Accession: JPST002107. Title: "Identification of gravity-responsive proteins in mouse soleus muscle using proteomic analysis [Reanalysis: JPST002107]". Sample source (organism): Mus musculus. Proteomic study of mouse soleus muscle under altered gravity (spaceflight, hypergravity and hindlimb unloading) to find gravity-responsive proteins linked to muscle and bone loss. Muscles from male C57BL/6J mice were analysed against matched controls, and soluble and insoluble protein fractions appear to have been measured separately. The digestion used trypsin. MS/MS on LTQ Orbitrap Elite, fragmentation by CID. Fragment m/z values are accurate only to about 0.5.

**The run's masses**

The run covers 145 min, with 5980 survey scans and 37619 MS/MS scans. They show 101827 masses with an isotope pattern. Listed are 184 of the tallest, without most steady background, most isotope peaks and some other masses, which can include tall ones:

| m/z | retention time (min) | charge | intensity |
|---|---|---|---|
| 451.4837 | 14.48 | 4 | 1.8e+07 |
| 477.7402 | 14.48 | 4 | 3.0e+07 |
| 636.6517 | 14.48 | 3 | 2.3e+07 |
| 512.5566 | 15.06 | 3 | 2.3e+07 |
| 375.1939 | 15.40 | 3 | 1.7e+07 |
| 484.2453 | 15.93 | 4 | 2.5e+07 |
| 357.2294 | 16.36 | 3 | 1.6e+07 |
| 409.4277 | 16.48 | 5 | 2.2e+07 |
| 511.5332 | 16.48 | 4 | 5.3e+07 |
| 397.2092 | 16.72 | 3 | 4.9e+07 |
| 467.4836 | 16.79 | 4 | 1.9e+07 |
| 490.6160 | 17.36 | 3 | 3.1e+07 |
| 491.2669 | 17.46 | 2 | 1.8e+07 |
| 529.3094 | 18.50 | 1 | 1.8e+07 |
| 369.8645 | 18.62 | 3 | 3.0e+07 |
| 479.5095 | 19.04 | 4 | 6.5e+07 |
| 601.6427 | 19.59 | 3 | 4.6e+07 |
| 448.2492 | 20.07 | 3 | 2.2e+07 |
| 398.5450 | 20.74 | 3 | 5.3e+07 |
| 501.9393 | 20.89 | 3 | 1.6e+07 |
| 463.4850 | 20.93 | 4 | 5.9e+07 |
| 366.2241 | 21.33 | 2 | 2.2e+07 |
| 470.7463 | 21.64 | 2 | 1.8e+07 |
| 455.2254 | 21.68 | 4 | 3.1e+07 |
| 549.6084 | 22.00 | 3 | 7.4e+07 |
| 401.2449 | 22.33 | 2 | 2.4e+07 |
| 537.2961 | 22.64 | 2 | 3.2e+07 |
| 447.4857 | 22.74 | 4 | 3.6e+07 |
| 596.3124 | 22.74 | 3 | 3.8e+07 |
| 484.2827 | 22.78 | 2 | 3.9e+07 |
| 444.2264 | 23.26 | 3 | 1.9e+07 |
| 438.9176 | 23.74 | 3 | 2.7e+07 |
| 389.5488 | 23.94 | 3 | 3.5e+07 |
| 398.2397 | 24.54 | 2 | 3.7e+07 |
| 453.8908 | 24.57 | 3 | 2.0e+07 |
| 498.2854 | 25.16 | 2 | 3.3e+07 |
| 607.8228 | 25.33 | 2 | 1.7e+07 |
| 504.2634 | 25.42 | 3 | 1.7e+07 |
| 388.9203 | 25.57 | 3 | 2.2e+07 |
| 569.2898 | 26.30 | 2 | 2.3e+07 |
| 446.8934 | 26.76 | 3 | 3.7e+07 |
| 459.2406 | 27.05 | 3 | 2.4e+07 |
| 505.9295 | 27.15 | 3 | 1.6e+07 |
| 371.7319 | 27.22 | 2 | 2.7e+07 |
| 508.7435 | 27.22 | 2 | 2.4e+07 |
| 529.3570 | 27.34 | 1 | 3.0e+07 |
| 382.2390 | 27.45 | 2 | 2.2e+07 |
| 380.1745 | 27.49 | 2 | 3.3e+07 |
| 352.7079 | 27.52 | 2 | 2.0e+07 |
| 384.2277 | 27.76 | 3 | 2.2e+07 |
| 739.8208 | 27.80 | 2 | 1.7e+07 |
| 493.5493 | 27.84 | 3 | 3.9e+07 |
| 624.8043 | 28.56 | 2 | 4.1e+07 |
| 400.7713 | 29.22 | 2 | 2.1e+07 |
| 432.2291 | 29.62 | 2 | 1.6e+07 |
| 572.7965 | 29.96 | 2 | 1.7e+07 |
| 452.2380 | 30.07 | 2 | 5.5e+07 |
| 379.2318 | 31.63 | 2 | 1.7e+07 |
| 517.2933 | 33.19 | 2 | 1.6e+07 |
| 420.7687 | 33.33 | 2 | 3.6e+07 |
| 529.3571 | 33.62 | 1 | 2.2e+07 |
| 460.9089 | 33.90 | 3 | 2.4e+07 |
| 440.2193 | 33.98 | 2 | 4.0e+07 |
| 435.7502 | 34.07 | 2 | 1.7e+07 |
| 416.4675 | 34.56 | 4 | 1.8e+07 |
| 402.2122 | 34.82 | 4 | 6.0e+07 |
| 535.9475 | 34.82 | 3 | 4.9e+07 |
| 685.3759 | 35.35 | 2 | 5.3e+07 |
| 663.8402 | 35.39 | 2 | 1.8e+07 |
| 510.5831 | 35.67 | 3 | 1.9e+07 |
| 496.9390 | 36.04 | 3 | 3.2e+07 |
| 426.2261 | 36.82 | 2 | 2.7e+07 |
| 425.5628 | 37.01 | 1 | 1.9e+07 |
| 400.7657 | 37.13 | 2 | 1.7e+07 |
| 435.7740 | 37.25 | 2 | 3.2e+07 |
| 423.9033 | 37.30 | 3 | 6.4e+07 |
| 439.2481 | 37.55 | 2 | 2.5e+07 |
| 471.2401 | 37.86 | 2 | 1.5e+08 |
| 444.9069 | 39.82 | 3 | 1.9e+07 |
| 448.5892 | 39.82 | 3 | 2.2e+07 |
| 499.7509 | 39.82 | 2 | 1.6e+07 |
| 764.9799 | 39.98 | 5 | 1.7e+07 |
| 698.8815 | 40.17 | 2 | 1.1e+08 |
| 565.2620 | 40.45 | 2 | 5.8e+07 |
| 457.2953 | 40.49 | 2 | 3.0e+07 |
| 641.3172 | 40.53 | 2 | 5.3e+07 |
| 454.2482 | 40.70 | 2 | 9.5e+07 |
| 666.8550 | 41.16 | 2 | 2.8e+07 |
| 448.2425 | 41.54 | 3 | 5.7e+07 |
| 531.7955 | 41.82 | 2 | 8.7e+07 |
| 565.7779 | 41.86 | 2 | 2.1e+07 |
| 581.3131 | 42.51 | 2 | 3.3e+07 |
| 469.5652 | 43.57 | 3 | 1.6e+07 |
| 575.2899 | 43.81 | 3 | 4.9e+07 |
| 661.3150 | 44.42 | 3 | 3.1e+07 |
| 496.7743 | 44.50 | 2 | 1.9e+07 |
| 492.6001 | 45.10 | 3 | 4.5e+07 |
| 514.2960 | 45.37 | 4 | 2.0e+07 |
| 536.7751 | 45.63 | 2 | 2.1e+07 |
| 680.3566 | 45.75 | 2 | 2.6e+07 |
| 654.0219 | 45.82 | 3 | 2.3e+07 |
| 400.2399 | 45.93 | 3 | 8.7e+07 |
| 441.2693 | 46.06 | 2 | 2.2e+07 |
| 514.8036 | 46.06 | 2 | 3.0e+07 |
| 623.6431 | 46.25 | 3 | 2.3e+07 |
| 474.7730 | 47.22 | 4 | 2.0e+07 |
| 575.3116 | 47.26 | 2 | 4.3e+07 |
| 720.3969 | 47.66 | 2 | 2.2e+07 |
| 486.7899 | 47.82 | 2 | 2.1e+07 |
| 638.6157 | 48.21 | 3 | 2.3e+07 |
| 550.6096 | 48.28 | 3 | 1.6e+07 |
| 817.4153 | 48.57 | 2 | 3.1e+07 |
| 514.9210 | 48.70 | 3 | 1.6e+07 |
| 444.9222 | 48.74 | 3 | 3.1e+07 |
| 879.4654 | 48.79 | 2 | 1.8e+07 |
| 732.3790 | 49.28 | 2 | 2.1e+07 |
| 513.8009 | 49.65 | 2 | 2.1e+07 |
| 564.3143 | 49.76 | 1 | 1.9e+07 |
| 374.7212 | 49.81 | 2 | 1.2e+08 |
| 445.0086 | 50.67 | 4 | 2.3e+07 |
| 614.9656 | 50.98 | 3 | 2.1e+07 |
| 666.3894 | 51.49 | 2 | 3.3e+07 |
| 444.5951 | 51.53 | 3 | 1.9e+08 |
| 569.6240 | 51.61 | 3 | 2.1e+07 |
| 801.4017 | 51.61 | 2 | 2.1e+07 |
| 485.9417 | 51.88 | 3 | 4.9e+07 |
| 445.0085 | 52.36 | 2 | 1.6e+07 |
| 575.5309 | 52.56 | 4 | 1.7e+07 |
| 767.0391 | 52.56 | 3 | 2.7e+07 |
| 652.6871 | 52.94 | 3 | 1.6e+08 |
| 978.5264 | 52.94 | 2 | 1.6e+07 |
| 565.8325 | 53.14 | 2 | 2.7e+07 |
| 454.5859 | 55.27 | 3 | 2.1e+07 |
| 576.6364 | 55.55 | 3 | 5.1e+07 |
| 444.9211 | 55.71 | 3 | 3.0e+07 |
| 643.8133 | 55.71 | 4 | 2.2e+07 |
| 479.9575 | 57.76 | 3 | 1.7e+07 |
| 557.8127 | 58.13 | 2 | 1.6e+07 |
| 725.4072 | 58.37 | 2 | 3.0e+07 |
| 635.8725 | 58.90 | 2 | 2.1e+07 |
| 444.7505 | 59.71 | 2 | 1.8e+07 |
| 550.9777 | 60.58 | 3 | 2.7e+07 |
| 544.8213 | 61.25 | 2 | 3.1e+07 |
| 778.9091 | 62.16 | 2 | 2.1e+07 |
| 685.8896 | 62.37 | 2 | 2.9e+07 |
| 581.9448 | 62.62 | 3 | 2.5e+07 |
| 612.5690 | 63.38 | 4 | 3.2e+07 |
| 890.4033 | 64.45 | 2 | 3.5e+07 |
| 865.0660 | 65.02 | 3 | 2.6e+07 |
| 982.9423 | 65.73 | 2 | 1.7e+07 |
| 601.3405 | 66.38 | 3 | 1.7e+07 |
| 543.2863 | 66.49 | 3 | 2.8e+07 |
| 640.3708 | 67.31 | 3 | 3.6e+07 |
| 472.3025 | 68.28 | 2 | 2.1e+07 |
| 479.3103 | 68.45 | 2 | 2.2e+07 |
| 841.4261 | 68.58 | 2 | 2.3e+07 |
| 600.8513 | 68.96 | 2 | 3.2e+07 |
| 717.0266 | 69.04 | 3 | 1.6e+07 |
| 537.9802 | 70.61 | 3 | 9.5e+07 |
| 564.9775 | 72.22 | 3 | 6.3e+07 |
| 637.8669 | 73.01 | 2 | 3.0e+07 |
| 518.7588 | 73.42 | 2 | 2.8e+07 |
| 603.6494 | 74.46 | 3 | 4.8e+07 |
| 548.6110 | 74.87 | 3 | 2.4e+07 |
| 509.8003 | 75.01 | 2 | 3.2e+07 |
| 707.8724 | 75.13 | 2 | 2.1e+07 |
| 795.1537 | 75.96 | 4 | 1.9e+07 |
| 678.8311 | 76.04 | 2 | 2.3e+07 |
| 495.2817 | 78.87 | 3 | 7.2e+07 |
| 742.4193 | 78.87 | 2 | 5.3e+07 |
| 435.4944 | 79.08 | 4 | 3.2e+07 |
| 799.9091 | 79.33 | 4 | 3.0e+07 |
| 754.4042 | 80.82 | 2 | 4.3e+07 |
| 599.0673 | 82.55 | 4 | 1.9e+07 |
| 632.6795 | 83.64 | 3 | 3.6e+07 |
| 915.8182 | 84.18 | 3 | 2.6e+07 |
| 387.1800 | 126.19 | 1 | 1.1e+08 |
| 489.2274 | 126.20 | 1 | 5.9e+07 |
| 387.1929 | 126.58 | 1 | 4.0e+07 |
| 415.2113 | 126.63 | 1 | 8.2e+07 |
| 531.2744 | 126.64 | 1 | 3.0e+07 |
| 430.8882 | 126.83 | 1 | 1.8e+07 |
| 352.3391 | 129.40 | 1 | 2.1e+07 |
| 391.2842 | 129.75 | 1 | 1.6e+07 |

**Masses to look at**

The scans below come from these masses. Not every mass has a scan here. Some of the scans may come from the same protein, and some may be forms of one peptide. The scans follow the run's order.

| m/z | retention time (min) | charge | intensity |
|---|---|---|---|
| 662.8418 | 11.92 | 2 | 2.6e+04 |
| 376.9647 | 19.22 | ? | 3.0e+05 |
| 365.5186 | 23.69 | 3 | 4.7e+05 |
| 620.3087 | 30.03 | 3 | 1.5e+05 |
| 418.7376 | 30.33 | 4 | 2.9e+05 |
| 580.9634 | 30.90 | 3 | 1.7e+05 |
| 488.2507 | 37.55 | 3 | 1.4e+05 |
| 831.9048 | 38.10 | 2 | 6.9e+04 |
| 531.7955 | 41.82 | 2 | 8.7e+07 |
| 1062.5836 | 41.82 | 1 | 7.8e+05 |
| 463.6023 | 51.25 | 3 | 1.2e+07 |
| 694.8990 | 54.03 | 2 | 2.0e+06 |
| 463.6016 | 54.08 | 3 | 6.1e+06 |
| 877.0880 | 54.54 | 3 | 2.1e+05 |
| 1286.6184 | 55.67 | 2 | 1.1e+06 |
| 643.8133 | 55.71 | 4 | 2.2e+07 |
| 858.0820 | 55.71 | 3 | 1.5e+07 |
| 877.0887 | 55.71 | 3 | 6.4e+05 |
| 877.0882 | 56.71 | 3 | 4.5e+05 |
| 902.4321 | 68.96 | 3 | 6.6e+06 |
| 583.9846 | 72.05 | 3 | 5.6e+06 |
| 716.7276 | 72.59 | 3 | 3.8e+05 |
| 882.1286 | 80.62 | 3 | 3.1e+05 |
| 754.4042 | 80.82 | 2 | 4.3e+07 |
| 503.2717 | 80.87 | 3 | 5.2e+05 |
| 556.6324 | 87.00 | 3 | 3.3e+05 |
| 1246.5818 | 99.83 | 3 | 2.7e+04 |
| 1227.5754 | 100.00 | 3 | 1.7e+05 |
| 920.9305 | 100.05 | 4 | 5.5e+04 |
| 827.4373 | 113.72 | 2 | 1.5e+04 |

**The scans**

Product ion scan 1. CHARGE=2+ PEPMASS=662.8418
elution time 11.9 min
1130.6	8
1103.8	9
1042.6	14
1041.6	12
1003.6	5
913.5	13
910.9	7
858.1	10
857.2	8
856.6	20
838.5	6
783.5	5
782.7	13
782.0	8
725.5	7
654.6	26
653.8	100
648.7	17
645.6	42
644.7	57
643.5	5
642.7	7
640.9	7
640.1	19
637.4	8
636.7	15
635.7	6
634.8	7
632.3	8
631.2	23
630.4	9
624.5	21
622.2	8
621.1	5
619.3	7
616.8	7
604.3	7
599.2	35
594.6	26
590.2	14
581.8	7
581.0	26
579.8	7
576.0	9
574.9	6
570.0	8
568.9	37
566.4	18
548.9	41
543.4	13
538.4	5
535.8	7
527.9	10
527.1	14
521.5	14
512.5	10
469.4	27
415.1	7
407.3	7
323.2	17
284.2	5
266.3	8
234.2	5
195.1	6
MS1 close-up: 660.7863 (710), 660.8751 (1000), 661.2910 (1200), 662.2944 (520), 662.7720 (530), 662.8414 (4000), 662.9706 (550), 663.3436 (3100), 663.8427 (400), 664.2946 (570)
Leading candidate: HGGYKPTDK(cam)HK, 75%
Peak annotations:
284.2,y2 +HK
469.4,y3 +K(cam)
1130.6,y9
594.6,y10^2 +G
195.1,b2 +HG
543.4,b5 +GYK
856.6,b8 +PTD
1041.6,b9 +K(cam)
521.5,b9^2
266.3,y2-H2O
234.2,b3-H2O
838.5,b8-H2O
653.8,precursor-H2O^2

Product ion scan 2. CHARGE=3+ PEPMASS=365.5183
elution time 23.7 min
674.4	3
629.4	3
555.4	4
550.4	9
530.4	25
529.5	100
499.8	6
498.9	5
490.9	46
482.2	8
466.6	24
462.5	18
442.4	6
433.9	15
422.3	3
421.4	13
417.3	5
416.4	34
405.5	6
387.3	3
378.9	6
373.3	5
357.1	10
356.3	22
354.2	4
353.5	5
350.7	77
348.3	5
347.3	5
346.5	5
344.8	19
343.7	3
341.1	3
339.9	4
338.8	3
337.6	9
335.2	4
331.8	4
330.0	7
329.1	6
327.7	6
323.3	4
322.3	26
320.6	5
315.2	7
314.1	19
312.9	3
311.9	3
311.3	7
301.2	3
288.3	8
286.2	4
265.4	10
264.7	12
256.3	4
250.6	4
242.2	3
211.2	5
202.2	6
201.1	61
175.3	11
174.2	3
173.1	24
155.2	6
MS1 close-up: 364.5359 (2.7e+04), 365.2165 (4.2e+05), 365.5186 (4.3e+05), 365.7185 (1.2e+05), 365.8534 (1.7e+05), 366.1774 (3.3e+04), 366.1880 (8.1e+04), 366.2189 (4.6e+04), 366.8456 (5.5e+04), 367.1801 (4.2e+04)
Leading candidate: no peptide assigned

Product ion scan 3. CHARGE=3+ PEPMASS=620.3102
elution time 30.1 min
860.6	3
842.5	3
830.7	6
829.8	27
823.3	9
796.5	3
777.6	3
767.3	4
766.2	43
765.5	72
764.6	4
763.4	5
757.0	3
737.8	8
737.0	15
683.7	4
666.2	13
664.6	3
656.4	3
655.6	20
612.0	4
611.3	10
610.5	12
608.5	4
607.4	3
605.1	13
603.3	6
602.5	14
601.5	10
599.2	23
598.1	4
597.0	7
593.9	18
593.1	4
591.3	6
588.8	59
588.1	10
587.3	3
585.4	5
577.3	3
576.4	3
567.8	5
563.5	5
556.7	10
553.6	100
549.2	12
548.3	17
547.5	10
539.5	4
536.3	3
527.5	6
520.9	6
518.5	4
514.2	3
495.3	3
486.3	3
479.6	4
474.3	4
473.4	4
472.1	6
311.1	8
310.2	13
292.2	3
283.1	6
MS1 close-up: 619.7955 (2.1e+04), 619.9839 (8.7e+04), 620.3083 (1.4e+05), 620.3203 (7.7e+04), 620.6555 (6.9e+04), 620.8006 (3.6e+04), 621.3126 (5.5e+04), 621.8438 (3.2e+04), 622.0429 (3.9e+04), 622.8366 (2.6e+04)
Leading candidate: SIKGYTLPPHC(cam)SRGER selected as M+1, 80%; or SIKGYTLPPHC(cam)SR(cit)GER, 5%
Peak annotations, assuming the first:
605.1,y10^2
655.6,y11^2 +T
737.0,y12^2 +Y
765.5,y13^2 +G
829.8,y14^2 +K
553.6,y14^3
763.4,b7
860.6,b8 +P
548.3,y9^2 or b10^2

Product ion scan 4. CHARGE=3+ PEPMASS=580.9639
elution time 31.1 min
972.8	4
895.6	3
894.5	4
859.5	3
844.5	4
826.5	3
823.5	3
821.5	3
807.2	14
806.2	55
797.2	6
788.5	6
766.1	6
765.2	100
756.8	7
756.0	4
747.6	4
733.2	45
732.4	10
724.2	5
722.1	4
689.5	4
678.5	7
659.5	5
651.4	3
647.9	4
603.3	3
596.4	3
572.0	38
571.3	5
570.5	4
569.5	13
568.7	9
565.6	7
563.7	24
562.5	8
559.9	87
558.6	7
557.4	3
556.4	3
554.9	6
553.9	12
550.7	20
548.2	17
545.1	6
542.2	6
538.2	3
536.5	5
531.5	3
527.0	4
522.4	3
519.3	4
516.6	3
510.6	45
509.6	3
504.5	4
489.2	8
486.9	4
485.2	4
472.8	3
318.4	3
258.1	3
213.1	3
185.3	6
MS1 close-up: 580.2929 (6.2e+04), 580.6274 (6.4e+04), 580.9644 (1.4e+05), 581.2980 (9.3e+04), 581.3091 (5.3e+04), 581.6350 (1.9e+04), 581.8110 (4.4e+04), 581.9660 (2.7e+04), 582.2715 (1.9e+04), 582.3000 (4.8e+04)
Leading candidate: VISM(ox)EKGGNMKEVFR, 75%
Peak annotations:
678.5,y5
519.3,y9^2
647.9,y11^2 +EK
765.2,y13^2 +SM(ox)
821.5,y14^2 +I
213.1,b2 +VI
596.4,b11^2
548.2,y14^3 or a5

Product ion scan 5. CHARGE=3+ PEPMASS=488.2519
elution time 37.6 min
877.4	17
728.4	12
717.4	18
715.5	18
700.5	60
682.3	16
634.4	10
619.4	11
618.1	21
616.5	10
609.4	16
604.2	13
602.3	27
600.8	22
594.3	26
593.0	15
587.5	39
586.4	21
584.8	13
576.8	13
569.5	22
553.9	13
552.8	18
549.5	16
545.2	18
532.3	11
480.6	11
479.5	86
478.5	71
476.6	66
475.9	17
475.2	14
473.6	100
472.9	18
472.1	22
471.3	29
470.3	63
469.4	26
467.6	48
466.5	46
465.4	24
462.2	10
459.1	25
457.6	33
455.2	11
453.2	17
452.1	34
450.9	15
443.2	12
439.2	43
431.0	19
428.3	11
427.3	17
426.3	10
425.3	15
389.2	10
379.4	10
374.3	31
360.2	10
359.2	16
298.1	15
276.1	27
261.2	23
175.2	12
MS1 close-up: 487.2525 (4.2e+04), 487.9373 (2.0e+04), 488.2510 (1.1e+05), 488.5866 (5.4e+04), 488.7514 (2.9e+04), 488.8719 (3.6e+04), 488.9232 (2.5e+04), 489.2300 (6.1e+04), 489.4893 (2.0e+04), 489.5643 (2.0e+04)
Leading candidate: (cam)-YRADAGGELNLAR, 70%
Peak annotations:
175.2,y1 +R
586.4,y5
715.5,y6 +E
450.9,y9^2 +AGG
634.4,b5
877.4,b8 +GGE
439.2,b8^2
552.8,b10^2 +LN
609.4,b11^2 +L
545.2,b4-H2O
359.2,y3 or b2-H2O

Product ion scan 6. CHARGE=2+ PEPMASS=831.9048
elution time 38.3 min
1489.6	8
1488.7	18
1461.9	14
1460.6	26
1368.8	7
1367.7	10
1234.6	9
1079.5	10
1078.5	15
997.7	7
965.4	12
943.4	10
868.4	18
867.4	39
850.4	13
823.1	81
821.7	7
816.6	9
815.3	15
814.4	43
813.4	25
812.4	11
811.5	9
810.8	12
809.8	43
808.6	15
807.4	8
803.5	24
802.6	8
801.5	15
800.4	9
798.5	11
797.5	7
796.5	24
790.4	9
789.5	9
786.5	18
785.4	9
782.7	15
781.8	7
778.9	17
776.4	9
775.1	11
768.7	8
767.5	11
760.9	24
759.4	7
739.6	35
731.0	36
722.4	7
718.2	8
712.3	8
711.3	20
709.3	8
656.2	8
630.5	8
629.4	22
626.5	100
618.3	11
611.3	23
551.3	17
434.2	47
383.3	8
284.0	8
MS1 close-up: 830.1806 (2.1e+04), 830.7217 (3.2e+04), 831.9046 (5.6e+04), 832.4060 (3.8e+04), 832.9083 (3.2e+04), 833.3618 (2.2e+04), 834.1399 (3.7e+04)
Leading candidate: (cam)-GAPEGVIDRC(cam)NYVR, 60%
Peak annotations:
551.3,y4
711.3,y5 +C(cam)
867.4,y6 +R
626.5,y10^2
739.6,y12^2 +PE
775.1,y13^2 +A
796.5,b8
1488.7,b13
850.4,y6-NH3
965.4,y7-NH3
1078.5,y8-NH3
1234.6,y10-NH3
1460.6,y12-NH3 or a13
823.1,precursor-H2O^2
712.3,y5 isotope
797.5,b8 isotope
868.4,y6 isotope
1079.5,y8-NH3 isotope
1489.6,b13 isotope

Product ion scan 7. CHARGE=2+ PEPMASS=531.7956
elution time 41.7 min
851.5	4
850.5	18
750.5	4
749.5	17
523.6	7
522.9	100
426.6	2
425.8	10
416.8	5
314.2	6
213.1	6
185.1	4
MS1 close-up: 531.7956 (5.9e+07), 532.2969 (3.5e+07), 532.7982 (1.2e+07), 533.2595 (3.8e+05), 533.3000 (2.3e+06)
Leading candidate: VLTPDLYNK, 90%
Peak annotations:
749.5,y6
850.5,y7 +T
425.8,y7^2
213.1,b2 +VL
314.2,b3 +T
416.8,y7-H2O^2
185.1,a2
522.9,precursor-H2O^2
750.5,y6 isotope
851.5,y7 isotope

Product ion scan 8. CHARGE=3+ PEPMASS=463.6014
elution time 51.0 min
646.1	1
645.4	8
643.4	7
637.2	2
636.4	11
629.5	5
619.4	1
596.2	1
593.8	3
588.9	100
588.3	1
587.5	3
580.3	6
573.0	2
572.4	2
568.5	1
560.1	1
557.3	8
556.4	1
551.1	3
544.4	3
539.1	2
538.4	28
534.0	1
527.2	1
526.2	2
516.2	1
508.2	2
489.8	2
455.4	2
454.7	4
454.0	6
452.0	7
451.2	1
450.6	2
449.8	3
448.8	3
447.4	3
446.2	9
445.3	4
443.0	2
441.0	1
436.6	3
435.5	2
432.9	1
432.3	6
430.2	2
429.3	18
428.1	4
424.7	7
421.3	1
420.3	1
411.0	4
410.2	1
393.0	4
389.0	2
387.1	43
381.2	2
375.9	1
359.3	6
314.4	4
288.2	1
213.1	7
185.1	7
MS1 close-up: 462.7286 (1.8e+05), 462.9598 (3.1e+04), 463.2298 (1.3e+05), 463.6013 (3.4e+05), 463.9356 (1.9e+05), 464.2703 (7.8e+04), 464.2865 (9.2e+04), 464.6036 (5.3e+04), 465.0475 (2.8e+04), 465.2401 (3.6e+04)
Leading candidate: VLTPDLYNK(cam)LR, 70%
Peak annotations:
587.5,y4
432.3,y6^2 +LY
538.4,y8^2 +PD
588.9,y9^2 +T
645.4,y10^2 +L
213.1,b2 +VL
526.2,b5 +TPD
387.1,y9-H2O^3
636.4,y10-H2O^2
185.1,a2

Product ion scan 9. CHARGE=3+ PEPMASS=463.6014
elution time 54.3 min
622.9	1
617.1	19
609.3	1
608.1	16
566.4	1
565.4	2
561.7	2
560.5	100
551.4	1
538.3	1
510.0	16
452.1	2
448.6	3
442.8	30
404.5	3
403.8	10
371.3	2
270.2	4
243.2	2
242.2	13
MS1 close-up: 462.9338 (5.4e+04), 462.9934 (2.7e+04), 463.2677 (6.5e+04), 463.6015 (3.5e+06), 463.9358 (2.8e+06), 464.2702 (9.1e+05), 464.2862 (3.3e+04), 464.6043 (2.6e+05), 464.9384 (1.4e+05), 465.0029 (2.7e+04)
Leading candidate: (cam)-VLTPDLYNKLR, 85%
Peak annotations:
403.8,y6^2
510.0,y8^2 +PD
560.5,y9^2 +T
617.1,y10^2 +L
371.3,b3 +(cam)-VLT
565.4,b5-H2O
242.2,a2
608.1,b10^2 or y10-H2O^2
566.4,b5-H2O isotope

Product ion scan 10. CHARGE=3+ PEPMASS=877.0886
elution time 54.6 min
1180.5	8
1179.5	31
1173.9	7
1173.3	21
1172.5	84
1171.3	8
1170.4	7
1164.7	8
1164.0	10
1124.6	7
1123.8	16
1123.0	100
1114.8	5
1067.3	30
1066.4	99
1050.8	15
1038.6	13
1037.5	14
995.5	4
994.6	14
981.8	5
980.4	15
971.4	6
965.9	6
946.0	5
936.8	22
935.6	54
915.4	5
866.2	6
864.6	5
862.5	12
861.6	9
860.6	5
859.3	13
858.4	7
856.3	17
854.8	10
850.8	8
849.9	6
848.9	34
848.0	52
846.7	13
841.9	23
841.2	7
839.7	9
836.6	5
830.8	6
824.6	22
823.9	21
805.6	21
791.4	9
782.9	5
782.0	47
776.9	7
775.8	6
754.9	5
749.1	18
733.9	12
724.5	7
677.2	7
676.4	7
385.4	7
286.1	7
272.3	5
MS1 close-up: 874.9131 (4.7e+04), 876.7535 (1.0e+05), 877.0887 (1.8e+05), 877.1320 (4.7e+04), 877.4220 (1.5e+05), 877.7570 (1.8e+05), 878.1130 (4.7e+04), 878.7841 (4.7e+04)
Leading candidate: TDLNHENLK(cam)GGDDLDPNYVLSSR, 10%; or (cam)-TDLNHENLKGGDDLDPNYVLSSR, 10%; or TDLNH(cam)ENLKGGDDLDPNYVLSSR, 5%; or TDLNHENLKGGD(cam)DLDPNYVLSSR, 5%
Peak annotations, assuming the first:
724.5,y6
935.6,y8 +PN
1050.8,y9 +D
1164.0,y10 +L
824.6,b7
1123.0,b9 +LK(cam)
1179.5,b10 +G
676.4,b12^2 +GD
733.9,b13^2 +D
848.0,b15^2 +LD
1123.8,b9 isotope
1180.5,b10 isotope

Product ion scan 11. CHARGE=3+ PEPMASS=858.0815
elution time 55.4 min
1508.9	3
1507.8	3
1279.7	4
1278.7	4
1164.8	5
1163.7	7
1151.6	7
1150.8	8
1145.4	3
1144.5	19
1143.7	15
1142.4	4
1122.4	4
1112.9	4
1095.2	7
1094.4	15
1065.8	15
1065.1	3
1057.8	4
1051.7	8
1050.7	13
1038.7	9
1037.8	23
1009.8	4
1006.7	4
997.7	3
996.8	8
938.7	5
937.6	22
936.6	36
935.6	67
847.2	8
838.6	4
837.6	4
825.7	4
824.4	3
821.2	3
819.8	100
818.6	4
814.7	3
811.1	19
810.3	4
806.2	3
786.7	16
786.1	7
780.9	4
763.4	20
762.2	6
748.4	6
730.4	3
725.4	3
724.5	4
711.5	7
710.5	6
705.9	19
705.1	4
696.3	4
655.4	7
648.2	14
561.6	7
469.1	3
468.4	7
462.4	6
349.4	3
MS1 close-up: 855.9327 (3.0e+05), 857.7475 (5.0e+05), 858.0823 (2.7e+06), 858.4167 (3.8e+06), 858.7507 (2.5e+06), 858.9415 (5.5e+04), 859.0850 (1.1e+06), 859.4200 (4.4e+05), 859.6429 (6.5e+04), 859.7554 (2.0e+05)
Leading candidate: TDLNHENLKGGDDLDPNYVLSSR, 99%
Peak annotations:
349.4,y3 +SSR
462.4,y4 +L
724.5,y6 +YV
935.6,y8 +PN
1050.7,y9 +D
1163.7,y10 +L
1278.7,y11 +D
1507.8,y14 +GGD
996.8,y18^2
1065.1,y19^2 +H
824.4,b7
648.2,b12^2
762.2,b14^2 +DL
819.8,b15^2 +D
1006.7,b18^2 +PNY
936.6,y8 isotope
1051.7,y9 isotope
1164.8,y10 isotope
1279.7,y11 isotope
1508.9,y14 isotope

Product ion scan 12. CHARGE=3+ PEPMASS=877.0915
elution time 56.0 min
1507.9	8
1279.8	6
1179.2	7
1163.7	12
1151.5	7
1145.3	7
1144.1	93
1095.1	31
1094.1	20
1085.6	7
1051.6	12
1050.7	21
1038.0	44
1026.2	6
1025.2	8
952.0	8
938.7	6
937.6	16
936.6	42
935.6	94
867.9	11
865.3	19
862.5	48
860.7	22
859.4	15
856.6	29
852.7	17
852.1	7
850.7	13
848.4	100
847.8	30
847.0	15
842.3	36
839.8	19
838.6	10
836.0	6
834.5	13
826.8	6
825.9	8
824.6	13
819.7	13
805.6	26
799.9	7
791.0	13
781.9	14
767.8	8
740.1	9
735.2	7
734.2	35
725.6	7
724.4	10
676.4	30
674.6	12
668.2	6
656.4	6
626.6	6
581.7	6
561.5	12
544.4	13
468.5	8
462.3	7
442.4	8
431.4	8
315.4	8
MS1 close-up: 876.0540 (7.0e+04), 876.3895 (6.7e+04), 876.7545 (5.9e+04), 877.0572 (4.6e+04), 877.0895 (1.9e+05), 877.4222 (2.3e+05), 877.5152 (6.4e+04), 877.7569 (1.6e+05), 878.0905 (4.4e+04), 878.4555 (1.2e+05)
Leading candidate: no peptide assigned

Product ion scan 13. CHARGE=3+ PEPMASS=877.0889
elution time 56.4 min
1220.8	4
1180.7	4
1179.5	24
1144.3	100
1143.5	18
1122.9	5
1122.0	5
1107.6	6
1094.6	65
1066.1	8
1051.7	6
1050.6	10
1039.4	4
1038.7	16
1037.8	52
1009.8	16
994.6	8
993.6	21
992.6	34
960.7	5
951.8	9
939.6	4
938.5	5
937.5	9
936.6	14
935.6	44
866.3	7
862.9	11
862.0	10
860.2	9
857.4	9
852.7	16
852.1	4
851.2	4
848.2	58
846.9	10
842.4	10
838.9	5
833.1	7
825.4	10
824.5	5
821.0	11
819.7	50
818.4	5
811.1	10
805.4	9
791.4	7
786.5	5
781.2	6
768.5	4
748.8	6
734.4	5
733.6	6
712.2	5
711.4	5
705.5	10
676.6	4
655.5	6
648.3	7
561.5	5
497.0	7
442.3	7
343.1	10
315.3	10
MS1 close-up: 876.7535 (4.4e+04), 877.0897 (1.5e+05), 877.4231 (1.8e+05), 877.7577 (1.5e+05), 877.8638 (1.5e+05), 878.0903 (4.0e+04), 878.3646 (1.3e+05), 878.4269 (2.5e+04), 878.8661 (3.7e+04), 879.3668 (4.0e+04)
Leading candidate: no reliable match

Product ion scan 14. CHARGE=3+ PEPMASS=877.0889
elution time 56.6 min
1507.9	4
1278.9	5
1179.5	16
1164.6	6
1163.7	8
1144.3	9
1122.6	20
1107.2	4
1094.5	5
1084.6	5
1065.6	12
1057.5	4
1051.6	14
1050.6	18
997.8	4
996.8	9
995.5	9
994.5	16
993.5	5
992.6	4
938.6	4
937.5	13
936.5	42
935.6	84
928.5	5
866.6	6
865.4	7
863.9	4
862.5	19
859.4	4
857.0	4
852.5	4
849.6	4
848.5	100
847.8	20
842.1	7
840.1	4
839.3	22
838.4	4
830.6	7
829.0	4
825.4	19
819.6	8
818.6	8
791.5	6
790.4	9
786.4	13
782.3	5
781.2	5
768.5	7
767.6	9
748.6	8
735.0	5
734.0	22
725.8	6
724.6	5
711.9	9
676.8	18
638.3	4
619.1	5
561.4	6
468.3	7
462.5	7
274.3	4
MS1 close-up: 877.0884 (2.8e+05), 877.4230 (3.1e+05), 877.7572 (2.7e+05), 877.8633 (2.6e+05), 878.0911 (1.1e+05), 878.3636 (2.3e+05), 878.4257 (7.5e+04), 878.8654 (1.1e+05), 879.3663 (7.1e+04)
Relative to scan 11, this peptide measures about 57.02 Da heavier. The peaks in common include scan 11's y4, y6, y8, y9, y10 and y18^2. Moved by the same mass, divided by the ion's charge: scan 11's b12^2 to 676.8, b15^2 to 847.8.
Leading candidate: (cam)-TDLNHENLKGGDDLDPNYVLSSR, 60%; or TDLNH(cam)ENLKGGDDLDPNYVLSSR, 5%
Peak annotations, assuming the first:
462.5,y4
561.4,y5 +V
724.6,y6 +Y
838.4,y7 +N
935.6,y8 +P
1050.6,y9 +D
1163.7,y10 +L
818.6,y15^2
996.8,y18^2 +ENL
786.4,y21^3 +LNH
274.3,b2 +(cam)-TD
638.3,b5 +LNH
767.6,b6 +E
994.5,b8 +NL
1122.6,b9 +K
676.8,b12^2 +GGD
734.0,b13^2 +D
847.8,b15^2 +LD
1084.6,b19^2
790.4,b14^2 or b21^3
839.3,b15-H2O^2 or b15-NH3^2
936.5,y8 isotope
995.5,b8 isotope
1051.6,y9 isotope
1164.6,y10 isotope

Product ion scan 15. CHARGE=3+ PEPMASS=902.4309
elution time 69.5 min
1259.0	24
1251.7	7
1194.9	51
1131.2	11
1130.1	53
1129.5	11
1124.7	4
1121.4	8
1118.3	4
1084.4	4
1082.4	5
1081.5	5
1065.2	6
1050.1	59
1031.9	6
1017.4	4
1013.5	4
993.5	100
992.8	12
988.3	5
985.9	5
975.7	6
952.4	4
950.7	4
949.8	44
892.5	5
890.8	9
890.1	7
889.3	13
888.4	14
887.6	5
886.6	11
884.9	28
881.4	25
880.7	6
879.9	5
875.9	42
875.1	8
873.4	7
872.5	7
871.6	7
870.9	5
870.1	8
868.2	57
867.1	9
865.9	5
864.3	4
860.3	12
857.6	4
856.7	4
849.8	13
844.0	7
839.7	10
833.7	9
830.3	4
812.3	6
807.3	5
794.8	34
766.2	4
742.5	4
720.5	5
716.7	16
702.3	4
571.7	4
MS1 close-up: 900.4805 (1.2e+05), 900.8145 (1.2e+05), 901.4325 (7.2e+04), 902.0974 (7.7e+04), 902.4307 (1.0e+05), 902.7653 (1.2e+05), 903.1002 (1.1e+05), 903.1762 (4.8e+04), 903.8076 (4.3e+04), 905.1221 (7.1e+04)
Leading candidate: STEEC(cam)LSYFGVSETTGLTPDQ(deam)VKR, 35%
Peak annotations:
716.7,y13^2
794.8,y15^2 +GV
868.2,y16^2 +F
949.8,y17^2 +Y
993.5,y18^2 +S
1050.1,y19^2 +L
1130.1,y20^2 +C(cam)
1194.9,y21^2 +E
1259.0,y22^2 +E
807.3,b7
875.1,b16^2
702.3,b6-H2O
952.4,b8-H2O

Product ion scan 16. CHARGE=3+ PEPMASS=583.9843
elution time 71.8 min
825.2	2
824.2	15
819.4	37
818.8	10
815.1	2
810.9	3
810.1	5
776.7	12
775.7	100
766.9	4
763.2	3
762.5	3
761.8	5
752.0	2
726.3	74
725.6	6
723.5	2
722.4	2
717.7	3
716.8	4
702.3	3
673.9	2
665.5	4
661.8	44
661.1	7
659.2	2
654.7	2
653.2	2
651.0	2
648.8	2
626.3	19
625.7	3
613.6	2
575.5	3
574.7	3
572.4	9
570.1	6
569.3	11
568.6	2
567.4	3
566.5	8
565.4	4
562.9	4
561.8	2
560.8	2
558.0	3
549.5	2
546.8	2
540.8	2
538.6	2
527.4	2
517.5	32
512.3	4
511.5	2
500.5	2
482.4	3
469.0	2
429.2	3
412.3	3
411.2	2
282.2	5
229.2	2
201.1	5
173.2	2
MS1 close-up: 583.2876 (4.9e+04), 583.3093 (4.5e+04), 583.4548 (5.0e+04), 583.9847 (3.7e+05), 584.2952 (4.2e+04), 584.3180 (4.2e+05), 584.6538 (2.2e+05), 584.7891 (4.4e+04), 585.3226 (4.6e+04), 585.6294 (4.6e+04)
Leading candidate: LSVEALNSLTGEFK(cam)GK, 50%; or LSVEALNSLTGE(cam)FKGK, 15%
Peak annotations, assuming the first:
665.5,y5
722.4,y6 +G
512.3,y9^2 +SLT
569.3,y10^2 +N
626.3,y11^2 +L
661.8,y12^2 +A
726.3,y13^2 +E
775.7,y14^2 +V
517.5,y14^3
819.4,y15^2 +S
201.1,b2 +LS
429.2,b4 +VE
282.2,b3-H2O
411.2,b4-H2O

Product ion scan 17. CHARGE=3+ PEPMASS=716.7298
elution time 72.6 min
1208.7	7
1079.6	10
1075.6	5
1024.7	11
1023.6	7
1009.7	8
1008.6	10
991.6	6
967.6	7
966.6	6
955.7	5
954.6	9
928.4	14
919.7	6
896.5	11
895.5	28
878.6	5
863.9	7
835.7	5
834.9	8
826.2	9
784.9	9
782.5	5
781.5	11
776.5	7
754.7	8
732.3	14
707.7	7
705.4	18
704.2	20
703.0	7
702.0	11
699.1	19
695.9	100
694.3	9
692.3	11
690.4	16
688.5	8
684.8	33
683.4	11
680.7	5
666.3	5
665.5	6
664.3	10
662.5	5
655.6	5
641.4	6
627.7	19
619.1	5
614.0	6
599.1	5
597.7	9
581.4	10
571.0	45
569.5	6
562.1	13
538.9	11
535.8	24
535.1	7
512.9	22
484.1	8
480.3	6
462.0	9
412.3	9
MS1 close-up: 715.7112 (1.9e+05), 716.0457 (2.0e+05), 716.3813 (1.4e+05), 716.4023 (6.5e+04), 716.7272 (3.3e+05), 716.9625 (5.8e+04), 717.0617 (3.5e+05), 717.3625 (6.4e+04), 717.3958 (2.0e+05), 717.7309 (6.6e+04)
Leading candidate: (cam)-RAVEKLSVEALNSLTGEFK, 60%; or RAVEK(cam)LSVEALNSLTGEFK, 10%; or RAVE(cam)KLSVEALNSLTGEFK, 10%
Peak annotations, assuming the first:
480.3,y4
581.4,y5 +T
694.3,y6 +L
781.5,y7 +S
895.5,y8 +N
1008.6,y9 +L
1079.6,y10 +A
1208.7,y11 +E
641.4,b5
571.0,b10^2
627.7,b11^2 +L
684.8,b12^2 +N
784.9,b14^2 +SL
834.9,b15^2 +T
928.4,b17^2 +GE
878.6,y8-NH3
991.6,y9-NH3
826.2,b15-H2O^2
754.7,y14^2 or b6
782.5,y7 isotope
896.5,y8 isotope
1009.7,y9 isotope

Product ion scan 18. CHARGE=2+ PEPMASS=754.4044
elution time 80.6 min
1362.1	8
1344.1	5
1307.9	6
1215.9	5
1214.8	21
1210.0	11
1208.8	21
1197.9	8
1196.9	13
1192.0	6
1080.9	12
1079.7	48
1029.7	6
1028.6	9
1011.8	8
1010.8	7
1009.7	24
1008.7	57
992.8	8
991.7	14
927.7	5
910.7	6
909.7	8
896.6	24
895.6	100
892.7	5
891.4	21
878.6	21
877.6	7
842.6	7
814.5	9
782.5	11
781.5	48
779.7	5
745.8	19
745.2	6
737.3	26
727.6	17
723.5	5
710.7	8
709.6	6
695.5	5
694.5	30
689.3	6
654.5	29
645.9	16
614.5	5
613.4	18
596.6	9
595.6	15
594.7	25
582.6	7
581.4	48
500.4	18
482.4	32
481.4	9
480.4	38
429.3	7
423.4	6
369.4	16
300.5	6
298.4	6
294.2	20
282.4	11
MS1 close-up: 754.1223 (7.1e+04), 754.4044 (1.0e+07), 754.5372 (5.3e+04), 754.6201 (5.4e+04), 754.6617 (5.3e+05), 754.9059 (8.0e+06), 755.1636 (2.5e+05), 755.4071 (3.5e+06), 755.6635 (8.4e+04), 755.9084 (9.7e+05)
Leading candidate: LSVEALNSLTGEFK, 99%
Peak annotations:
294.2,y2 +FK
423.4,y3 +E
480.4,y4 +G
581.4,y5 +T
694.5,y6 +L
781.5,y7 +S
895.6,y8 +N
1008.7,y9 +L
1079.7,y10 +A
1208.8,y11 +E
1307.9,y12 +V
654.5,y12^2
300.5,b3 +LSV
429.3,b4 +E
500.4,b5 +A
613.4,b6 +L
727.6,b7 +N
814.5,b8 +S
927.7,b9 +L
1028.6,b10 +T
1214.8,b12 +GE
877.6,y8-H2O
878.6,y8-NH3
991.7,y9-NH3
282.4,b3-H2O
482.4,b5-H2O
709.6,b7-H2O
909.7,b9-H2O
745.8,precursor-H2O^2
481.4,y4 isotope
582.6,y5 isotope
614.5,b6 isotope
695.5,y6 isotope
782.5,y7 isotope
896.6,y8 isotope
992.8,y9-NH3 isotope
1009.7,y9 isotope
1029.7,b10 isotope
1215.9,b12 isotope

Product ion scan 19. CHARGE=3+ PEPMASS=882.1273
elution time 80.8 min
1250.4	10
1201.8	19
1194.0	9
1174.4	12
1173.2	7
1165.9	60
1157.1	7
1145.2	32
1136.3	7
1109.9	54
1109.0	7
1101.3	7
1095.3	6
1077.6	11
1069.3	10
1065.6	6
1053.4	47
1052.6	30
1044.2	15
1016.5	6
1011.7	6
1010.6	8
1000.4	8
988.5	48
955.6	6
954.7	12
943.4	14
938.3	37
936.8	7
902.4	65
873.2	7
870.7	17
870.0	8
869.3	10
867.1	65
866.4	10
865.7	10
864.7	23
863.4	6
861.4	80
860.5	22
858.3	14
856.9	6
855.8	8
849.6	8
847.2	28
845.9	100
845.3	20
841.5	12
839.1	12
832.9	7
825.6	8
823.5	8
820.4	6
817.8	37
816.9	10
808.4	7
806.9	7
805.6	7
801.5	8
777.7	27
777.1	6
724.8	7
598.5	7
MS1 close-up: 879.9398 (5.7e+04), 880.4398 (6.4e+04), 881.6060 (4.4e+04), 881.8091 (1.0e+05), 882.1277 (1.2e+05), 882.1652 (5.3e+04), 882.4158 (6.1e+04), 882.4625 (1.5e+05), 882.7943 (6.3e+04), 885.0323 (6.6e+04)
Leading candidate: ELLALETALGGQC(cam)VERQ(deam)DVAEITK, 55%; or ELLALETALGGQ(deam)C(cam)VERQDVAEITK, 15%
Peak annotations, assuming the first:
724.8,y12^2
817.8,y14^2 +GQ
845.9,y15^2 +G
902.4,y16^2 +L
938.3,y17^2 +A
988.5,y18^2 +T
1053.4,y19^2 +E
1109.9,y20^2 +L
1145.2,y21^2 +A
1201.8,y22^2 +L
841.5,b8
954.7,b9 +L
1044.2,y19-H2O^2
823.5,b8-H2O
955.6,b9 isotope

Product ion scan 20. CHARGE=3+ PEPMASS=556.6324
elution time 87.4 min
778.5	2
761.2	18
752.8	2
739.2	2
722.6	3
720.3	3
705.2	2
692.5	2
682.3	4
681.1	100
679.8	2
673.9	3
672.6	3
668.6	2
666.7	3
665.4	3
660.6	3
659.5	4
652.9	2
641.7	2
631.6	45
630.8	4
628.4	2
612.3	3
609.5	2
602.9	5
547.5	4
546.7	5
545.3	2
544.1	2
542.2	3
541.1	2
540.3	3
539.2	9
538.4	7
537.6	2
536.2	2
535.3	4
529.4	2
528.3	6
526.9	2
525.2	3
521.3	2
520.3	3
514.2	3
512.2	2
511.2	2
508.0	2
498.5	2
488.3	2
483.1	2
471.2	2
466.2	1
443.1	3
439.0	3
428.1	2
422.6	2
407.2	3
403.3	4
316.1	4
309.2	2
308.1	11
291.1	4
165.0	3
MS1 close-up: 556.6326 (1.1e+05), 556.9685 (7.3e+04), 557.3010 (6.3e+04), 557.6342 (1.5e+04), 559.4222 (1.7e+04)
Leading candidate: FC(cam)VGLQK(cam)IEEIFK, 65%
Peak annotations:
665.4,y5
778.5,y6 +I
602.9,y9^2 +LQK(cam)
681.1,y11^2 +VG
761.2,y12^2 +C(cam)
308.1,b2 +FC(cam)
705.2,b6
631.6,y10^2 or b10^2

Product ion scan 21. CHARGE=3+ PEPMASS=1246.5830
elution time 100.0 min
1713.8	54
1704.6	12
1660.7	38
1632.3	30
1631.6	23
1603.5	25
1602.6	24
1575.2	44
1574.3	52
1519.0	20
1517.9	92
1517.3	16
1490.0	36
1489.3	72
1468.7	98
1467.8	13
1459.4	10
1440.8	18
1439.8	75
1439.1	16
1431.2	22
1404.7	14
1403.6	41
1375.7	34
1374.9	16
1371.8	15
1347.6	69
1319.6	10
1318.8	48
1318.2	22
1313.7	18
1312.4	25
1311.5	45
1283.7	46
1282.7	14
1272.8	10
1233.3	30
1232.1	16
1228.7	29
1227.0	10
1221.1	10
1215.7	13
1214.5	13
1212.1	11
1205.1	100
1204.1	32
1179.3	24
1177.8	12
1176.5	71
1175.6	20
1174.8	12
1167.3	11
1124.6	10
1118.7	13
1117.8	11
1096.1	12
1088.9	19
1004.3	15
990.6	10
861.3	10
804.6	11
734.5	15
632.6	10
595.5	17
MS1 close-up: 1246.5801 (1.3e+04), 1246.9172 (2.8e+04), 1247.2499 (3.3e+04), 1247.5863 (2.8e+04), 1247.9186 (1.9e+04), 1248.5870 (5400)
Leading candidate: (cam)-AGQYDGLVELATIC(cam)ALC(cam)NDSSLDFNETKGVYEK, 20%; or AGQYDGLVE(cam)LATIC(cam)ALC(cam)NDSSLDFNETKGVYEK, 5%
Peak annotations, assuming the first:
595.5,y5
1214.5,y10
1175.6,y20^2
1232.1,y21^2 +I
1282.7,y22^2 +T
1318.2,y23^2 +A
1374.9,y24^2 +L
1439.1,y25^2 +E
1631.6,y29^2
1204.1,y32^3 +GQY
861.3,b8
990.6,b9 +E
1004.3,b18^2
1205.1,b22^2

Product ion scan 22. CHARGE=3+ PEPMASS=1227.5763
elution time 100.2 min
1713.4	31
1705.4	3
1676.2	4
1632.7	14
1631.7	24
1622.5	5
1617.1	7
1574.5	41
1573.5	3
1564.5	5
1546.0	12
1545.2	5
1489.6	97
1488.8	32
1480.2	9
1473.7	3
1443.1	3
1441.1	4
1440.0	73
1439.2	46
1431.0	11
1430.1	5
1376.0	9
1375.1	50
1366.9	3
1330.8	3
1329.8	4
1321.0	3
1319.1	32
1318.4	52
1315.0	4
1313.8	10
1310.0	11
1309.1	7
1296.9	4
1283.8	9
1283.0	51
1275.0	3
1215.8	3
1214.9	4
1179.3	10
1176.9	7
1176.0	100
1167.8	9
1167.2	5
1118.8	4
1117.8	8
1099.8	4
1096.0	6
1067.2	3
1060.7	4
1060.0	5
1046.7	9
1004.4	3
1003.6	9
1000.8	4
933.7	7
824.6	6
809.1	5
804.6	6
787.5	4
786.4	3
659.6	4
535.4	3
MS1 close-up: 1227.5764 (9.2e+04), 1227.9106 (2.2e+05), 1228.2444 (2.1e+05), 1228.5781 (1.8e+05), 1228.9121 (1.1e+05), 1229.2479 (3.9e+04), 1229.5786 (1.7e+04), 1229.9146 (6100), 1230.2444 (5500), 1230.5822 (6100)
Leading candidate: AGQYDGLVELATIC(cam)ALC(cam)NDSSLDFNETKGVYEK, 99%
Peak annotations:
824.6,y7
1329.8,y11
809.1,y14^2 +SSL
1003.6,y17^2 +C(cam)ND
1060.0,y18^2 +L
1176.0,y20^2 +C(cam)A
1283.0,y22^2 +TI
1318.4,y23^2 +A
1375.1,y24^2 +L
1439.2,y25^2 +E
1488.8,y26^2 +V
1545.2,y27^2 +L
1631.7,y29^2 +DG
535.4,b5
1046.7,b10
1431.0,y25-NH3^2
786.4,b8-H2O
1313.8,b13-H2O
1473.7,b14-H2O
1167.8,b22-H2O^2
1330.8,y11 isotope

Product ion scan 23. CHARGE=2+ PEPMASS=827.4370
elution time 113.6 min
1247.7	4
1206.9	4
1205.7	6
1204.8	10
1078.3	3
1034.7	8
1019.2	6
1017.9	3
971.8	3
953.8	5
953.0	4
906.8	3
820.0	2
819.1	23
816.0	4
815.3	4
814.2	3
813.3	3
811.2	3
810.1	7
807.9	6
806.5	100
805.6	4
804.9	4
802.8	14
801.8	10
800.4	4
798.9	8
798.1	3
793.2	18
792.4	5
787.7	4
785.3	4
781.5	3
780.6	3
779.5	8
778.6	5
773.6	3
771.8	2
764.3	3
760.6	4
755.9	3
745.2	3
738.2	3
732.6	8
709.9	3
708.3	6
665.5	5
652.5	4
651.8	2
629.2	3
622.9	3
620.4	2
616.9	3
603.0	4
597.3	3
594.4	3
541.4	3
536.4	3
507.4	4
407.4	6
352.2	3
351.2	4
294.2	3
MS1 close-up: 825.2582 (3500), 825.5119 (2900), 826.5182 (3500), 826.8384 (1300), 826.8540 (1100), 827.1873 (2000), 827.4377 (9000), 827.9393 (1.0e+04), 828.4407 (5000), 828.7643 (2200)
Leading candidate: (carb)-FC(cam)VGLQKIEEIFK, 90%
Peak annotations:
294.2,y2 +FK
407.4,y3 +I
536.4,y4 +E
665.5,y5 +E
778.6,y6 +I
1034.7,y8 +QK
1204.8,y10 +GL
652.5,y11^2 +V
732.6,y12^2 +C(cam)
351.2,b2 +(carb)-FC(cam)
507.4,b4 +VG
620.4,b5 +L
1247.7,b10
760.6,y6-H2O
1205.7,y10 isotope

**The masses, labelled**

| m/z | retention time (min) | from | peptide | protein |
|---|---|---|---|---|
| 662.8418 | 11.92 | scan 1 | HGGYKPTDK(cam)HK (uncertain) | Ckm, if the peptide is right |
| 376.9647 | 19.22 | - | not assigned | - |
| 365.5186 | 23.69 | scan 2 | not assigned | - |
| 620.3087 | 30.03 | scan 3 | SIKGYTLPPHC(cam)SRGER selected as M+1 (modification uncertain) | Ckm |
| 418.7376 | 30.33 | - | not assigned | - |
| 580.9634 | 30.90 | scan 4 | VISM(ox)EKGGNMKEVFR (uncertain) | Ckm, if the peptide is right |
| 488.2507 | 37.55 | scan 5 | (cam)-YRADAGGELNLAR (uncertain) | Acot2, if the peptide is right |
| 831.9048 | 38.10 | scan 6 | (cam)-GAPEGVIDRC(cam)NYVR (uncertain) | Atp2a1, if the peptide is right |
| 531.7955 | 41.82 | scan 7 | VLTPDLYNK | Ckm |
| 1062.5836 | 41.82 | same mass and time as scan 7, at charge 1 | VLTPDLYNK | Ckm |
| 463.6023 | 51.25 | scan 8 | VLTPDLYNK(cam)LR (uncertain) | Ckm, if the peptide is right |
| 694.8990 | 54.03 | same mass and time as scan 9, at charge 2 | (cam)-VLTPDLYNKLR | Ckm |
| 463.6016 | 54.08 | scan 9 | (cam)-VLTPDLYNKLR | Ckm |
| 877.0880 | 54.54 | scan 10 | TDLNHENLK(cam)GGDDLDPNYVLSSR (only a guess) | Ckm, if the peptide is right |
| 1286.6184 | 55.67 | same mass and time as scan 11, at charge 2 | TDLNHENLKGGDDLDPNYVLSSR | Ckm |
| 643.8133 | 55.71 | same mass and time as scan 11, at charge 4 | TDLNHENLKGGDDLDPNYVLSSR | Ckm |
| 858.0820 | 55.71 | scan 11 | TDLNHENLKGGDDLDPNYVLSSR | Ckm |
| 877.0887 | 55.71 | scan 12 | not assigned | - |
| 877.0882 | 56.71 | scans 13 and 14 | (cam)-TDLNHENLKGGDDLDPNYVLSSR (uncertain) | Ckm, if the peptide is right |
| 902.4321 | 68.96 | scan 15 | STEEC(cam)LSYFGVSETTGLTPDQ(deam)VKR (only a guess) | Atp2a1, if the peptide is right |
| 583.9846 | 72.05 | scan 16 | LSVEALNSLTGEFK(cam)GK (uncertain) | Ckm, if the peptide is right |
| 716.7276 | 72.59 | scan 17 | (cam)-RAVEKLSVEALNSLTGEFK (site uncertain) | Ckm |
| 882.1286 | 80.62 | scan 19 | ELLALETALGGQC(cam)VERQ(deam)DVAEITK (uncertain) | Tcap, if the peptide is right |
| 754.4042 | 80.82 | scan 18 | LSVEALNSLTGEFK | Ckm |
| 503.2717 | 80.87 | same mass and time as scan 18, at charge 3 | LSVEALNSLTGEFK | Ckm |
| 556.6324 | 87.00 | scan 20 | FC(cam)VGLQK(cam)IEEIFK (uncertain) | Ckm, if the peptide is right |
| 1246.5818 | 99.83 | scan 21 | (cam)-AGQYDGLVELATIC(cam)ALC(cam)NDSSLDFNETKGVYEK (only a guess) | Atp2a1, if the peptide is right |
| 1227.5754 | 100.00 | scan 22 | AGQYDGLVELATIC(cam)ALC(cam)NDSSLDFNETKGVYEK | Atp2a1 |
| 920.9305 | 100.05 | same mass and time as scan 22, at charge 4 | AGQYDGLVELATIC(cam)ALC(cam)NDSSLDFNETKGVYEK | Atp2a1 |
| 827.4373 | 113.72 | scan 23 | (carb)-FC(cam)VGLQKIEEIFK | Ckm |

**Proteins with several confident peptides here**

- Scans 3, 7, 9, 11, 17, 18 and 23: 7 peptides of Creatine kinase M-type (Ckm, P07310). These scans cover residues 33-43, 108-130, 136-170 and 253-265 of its 381 residues. Scans 1, 4, 8, 10, 14, 16 and 20 may belong here too.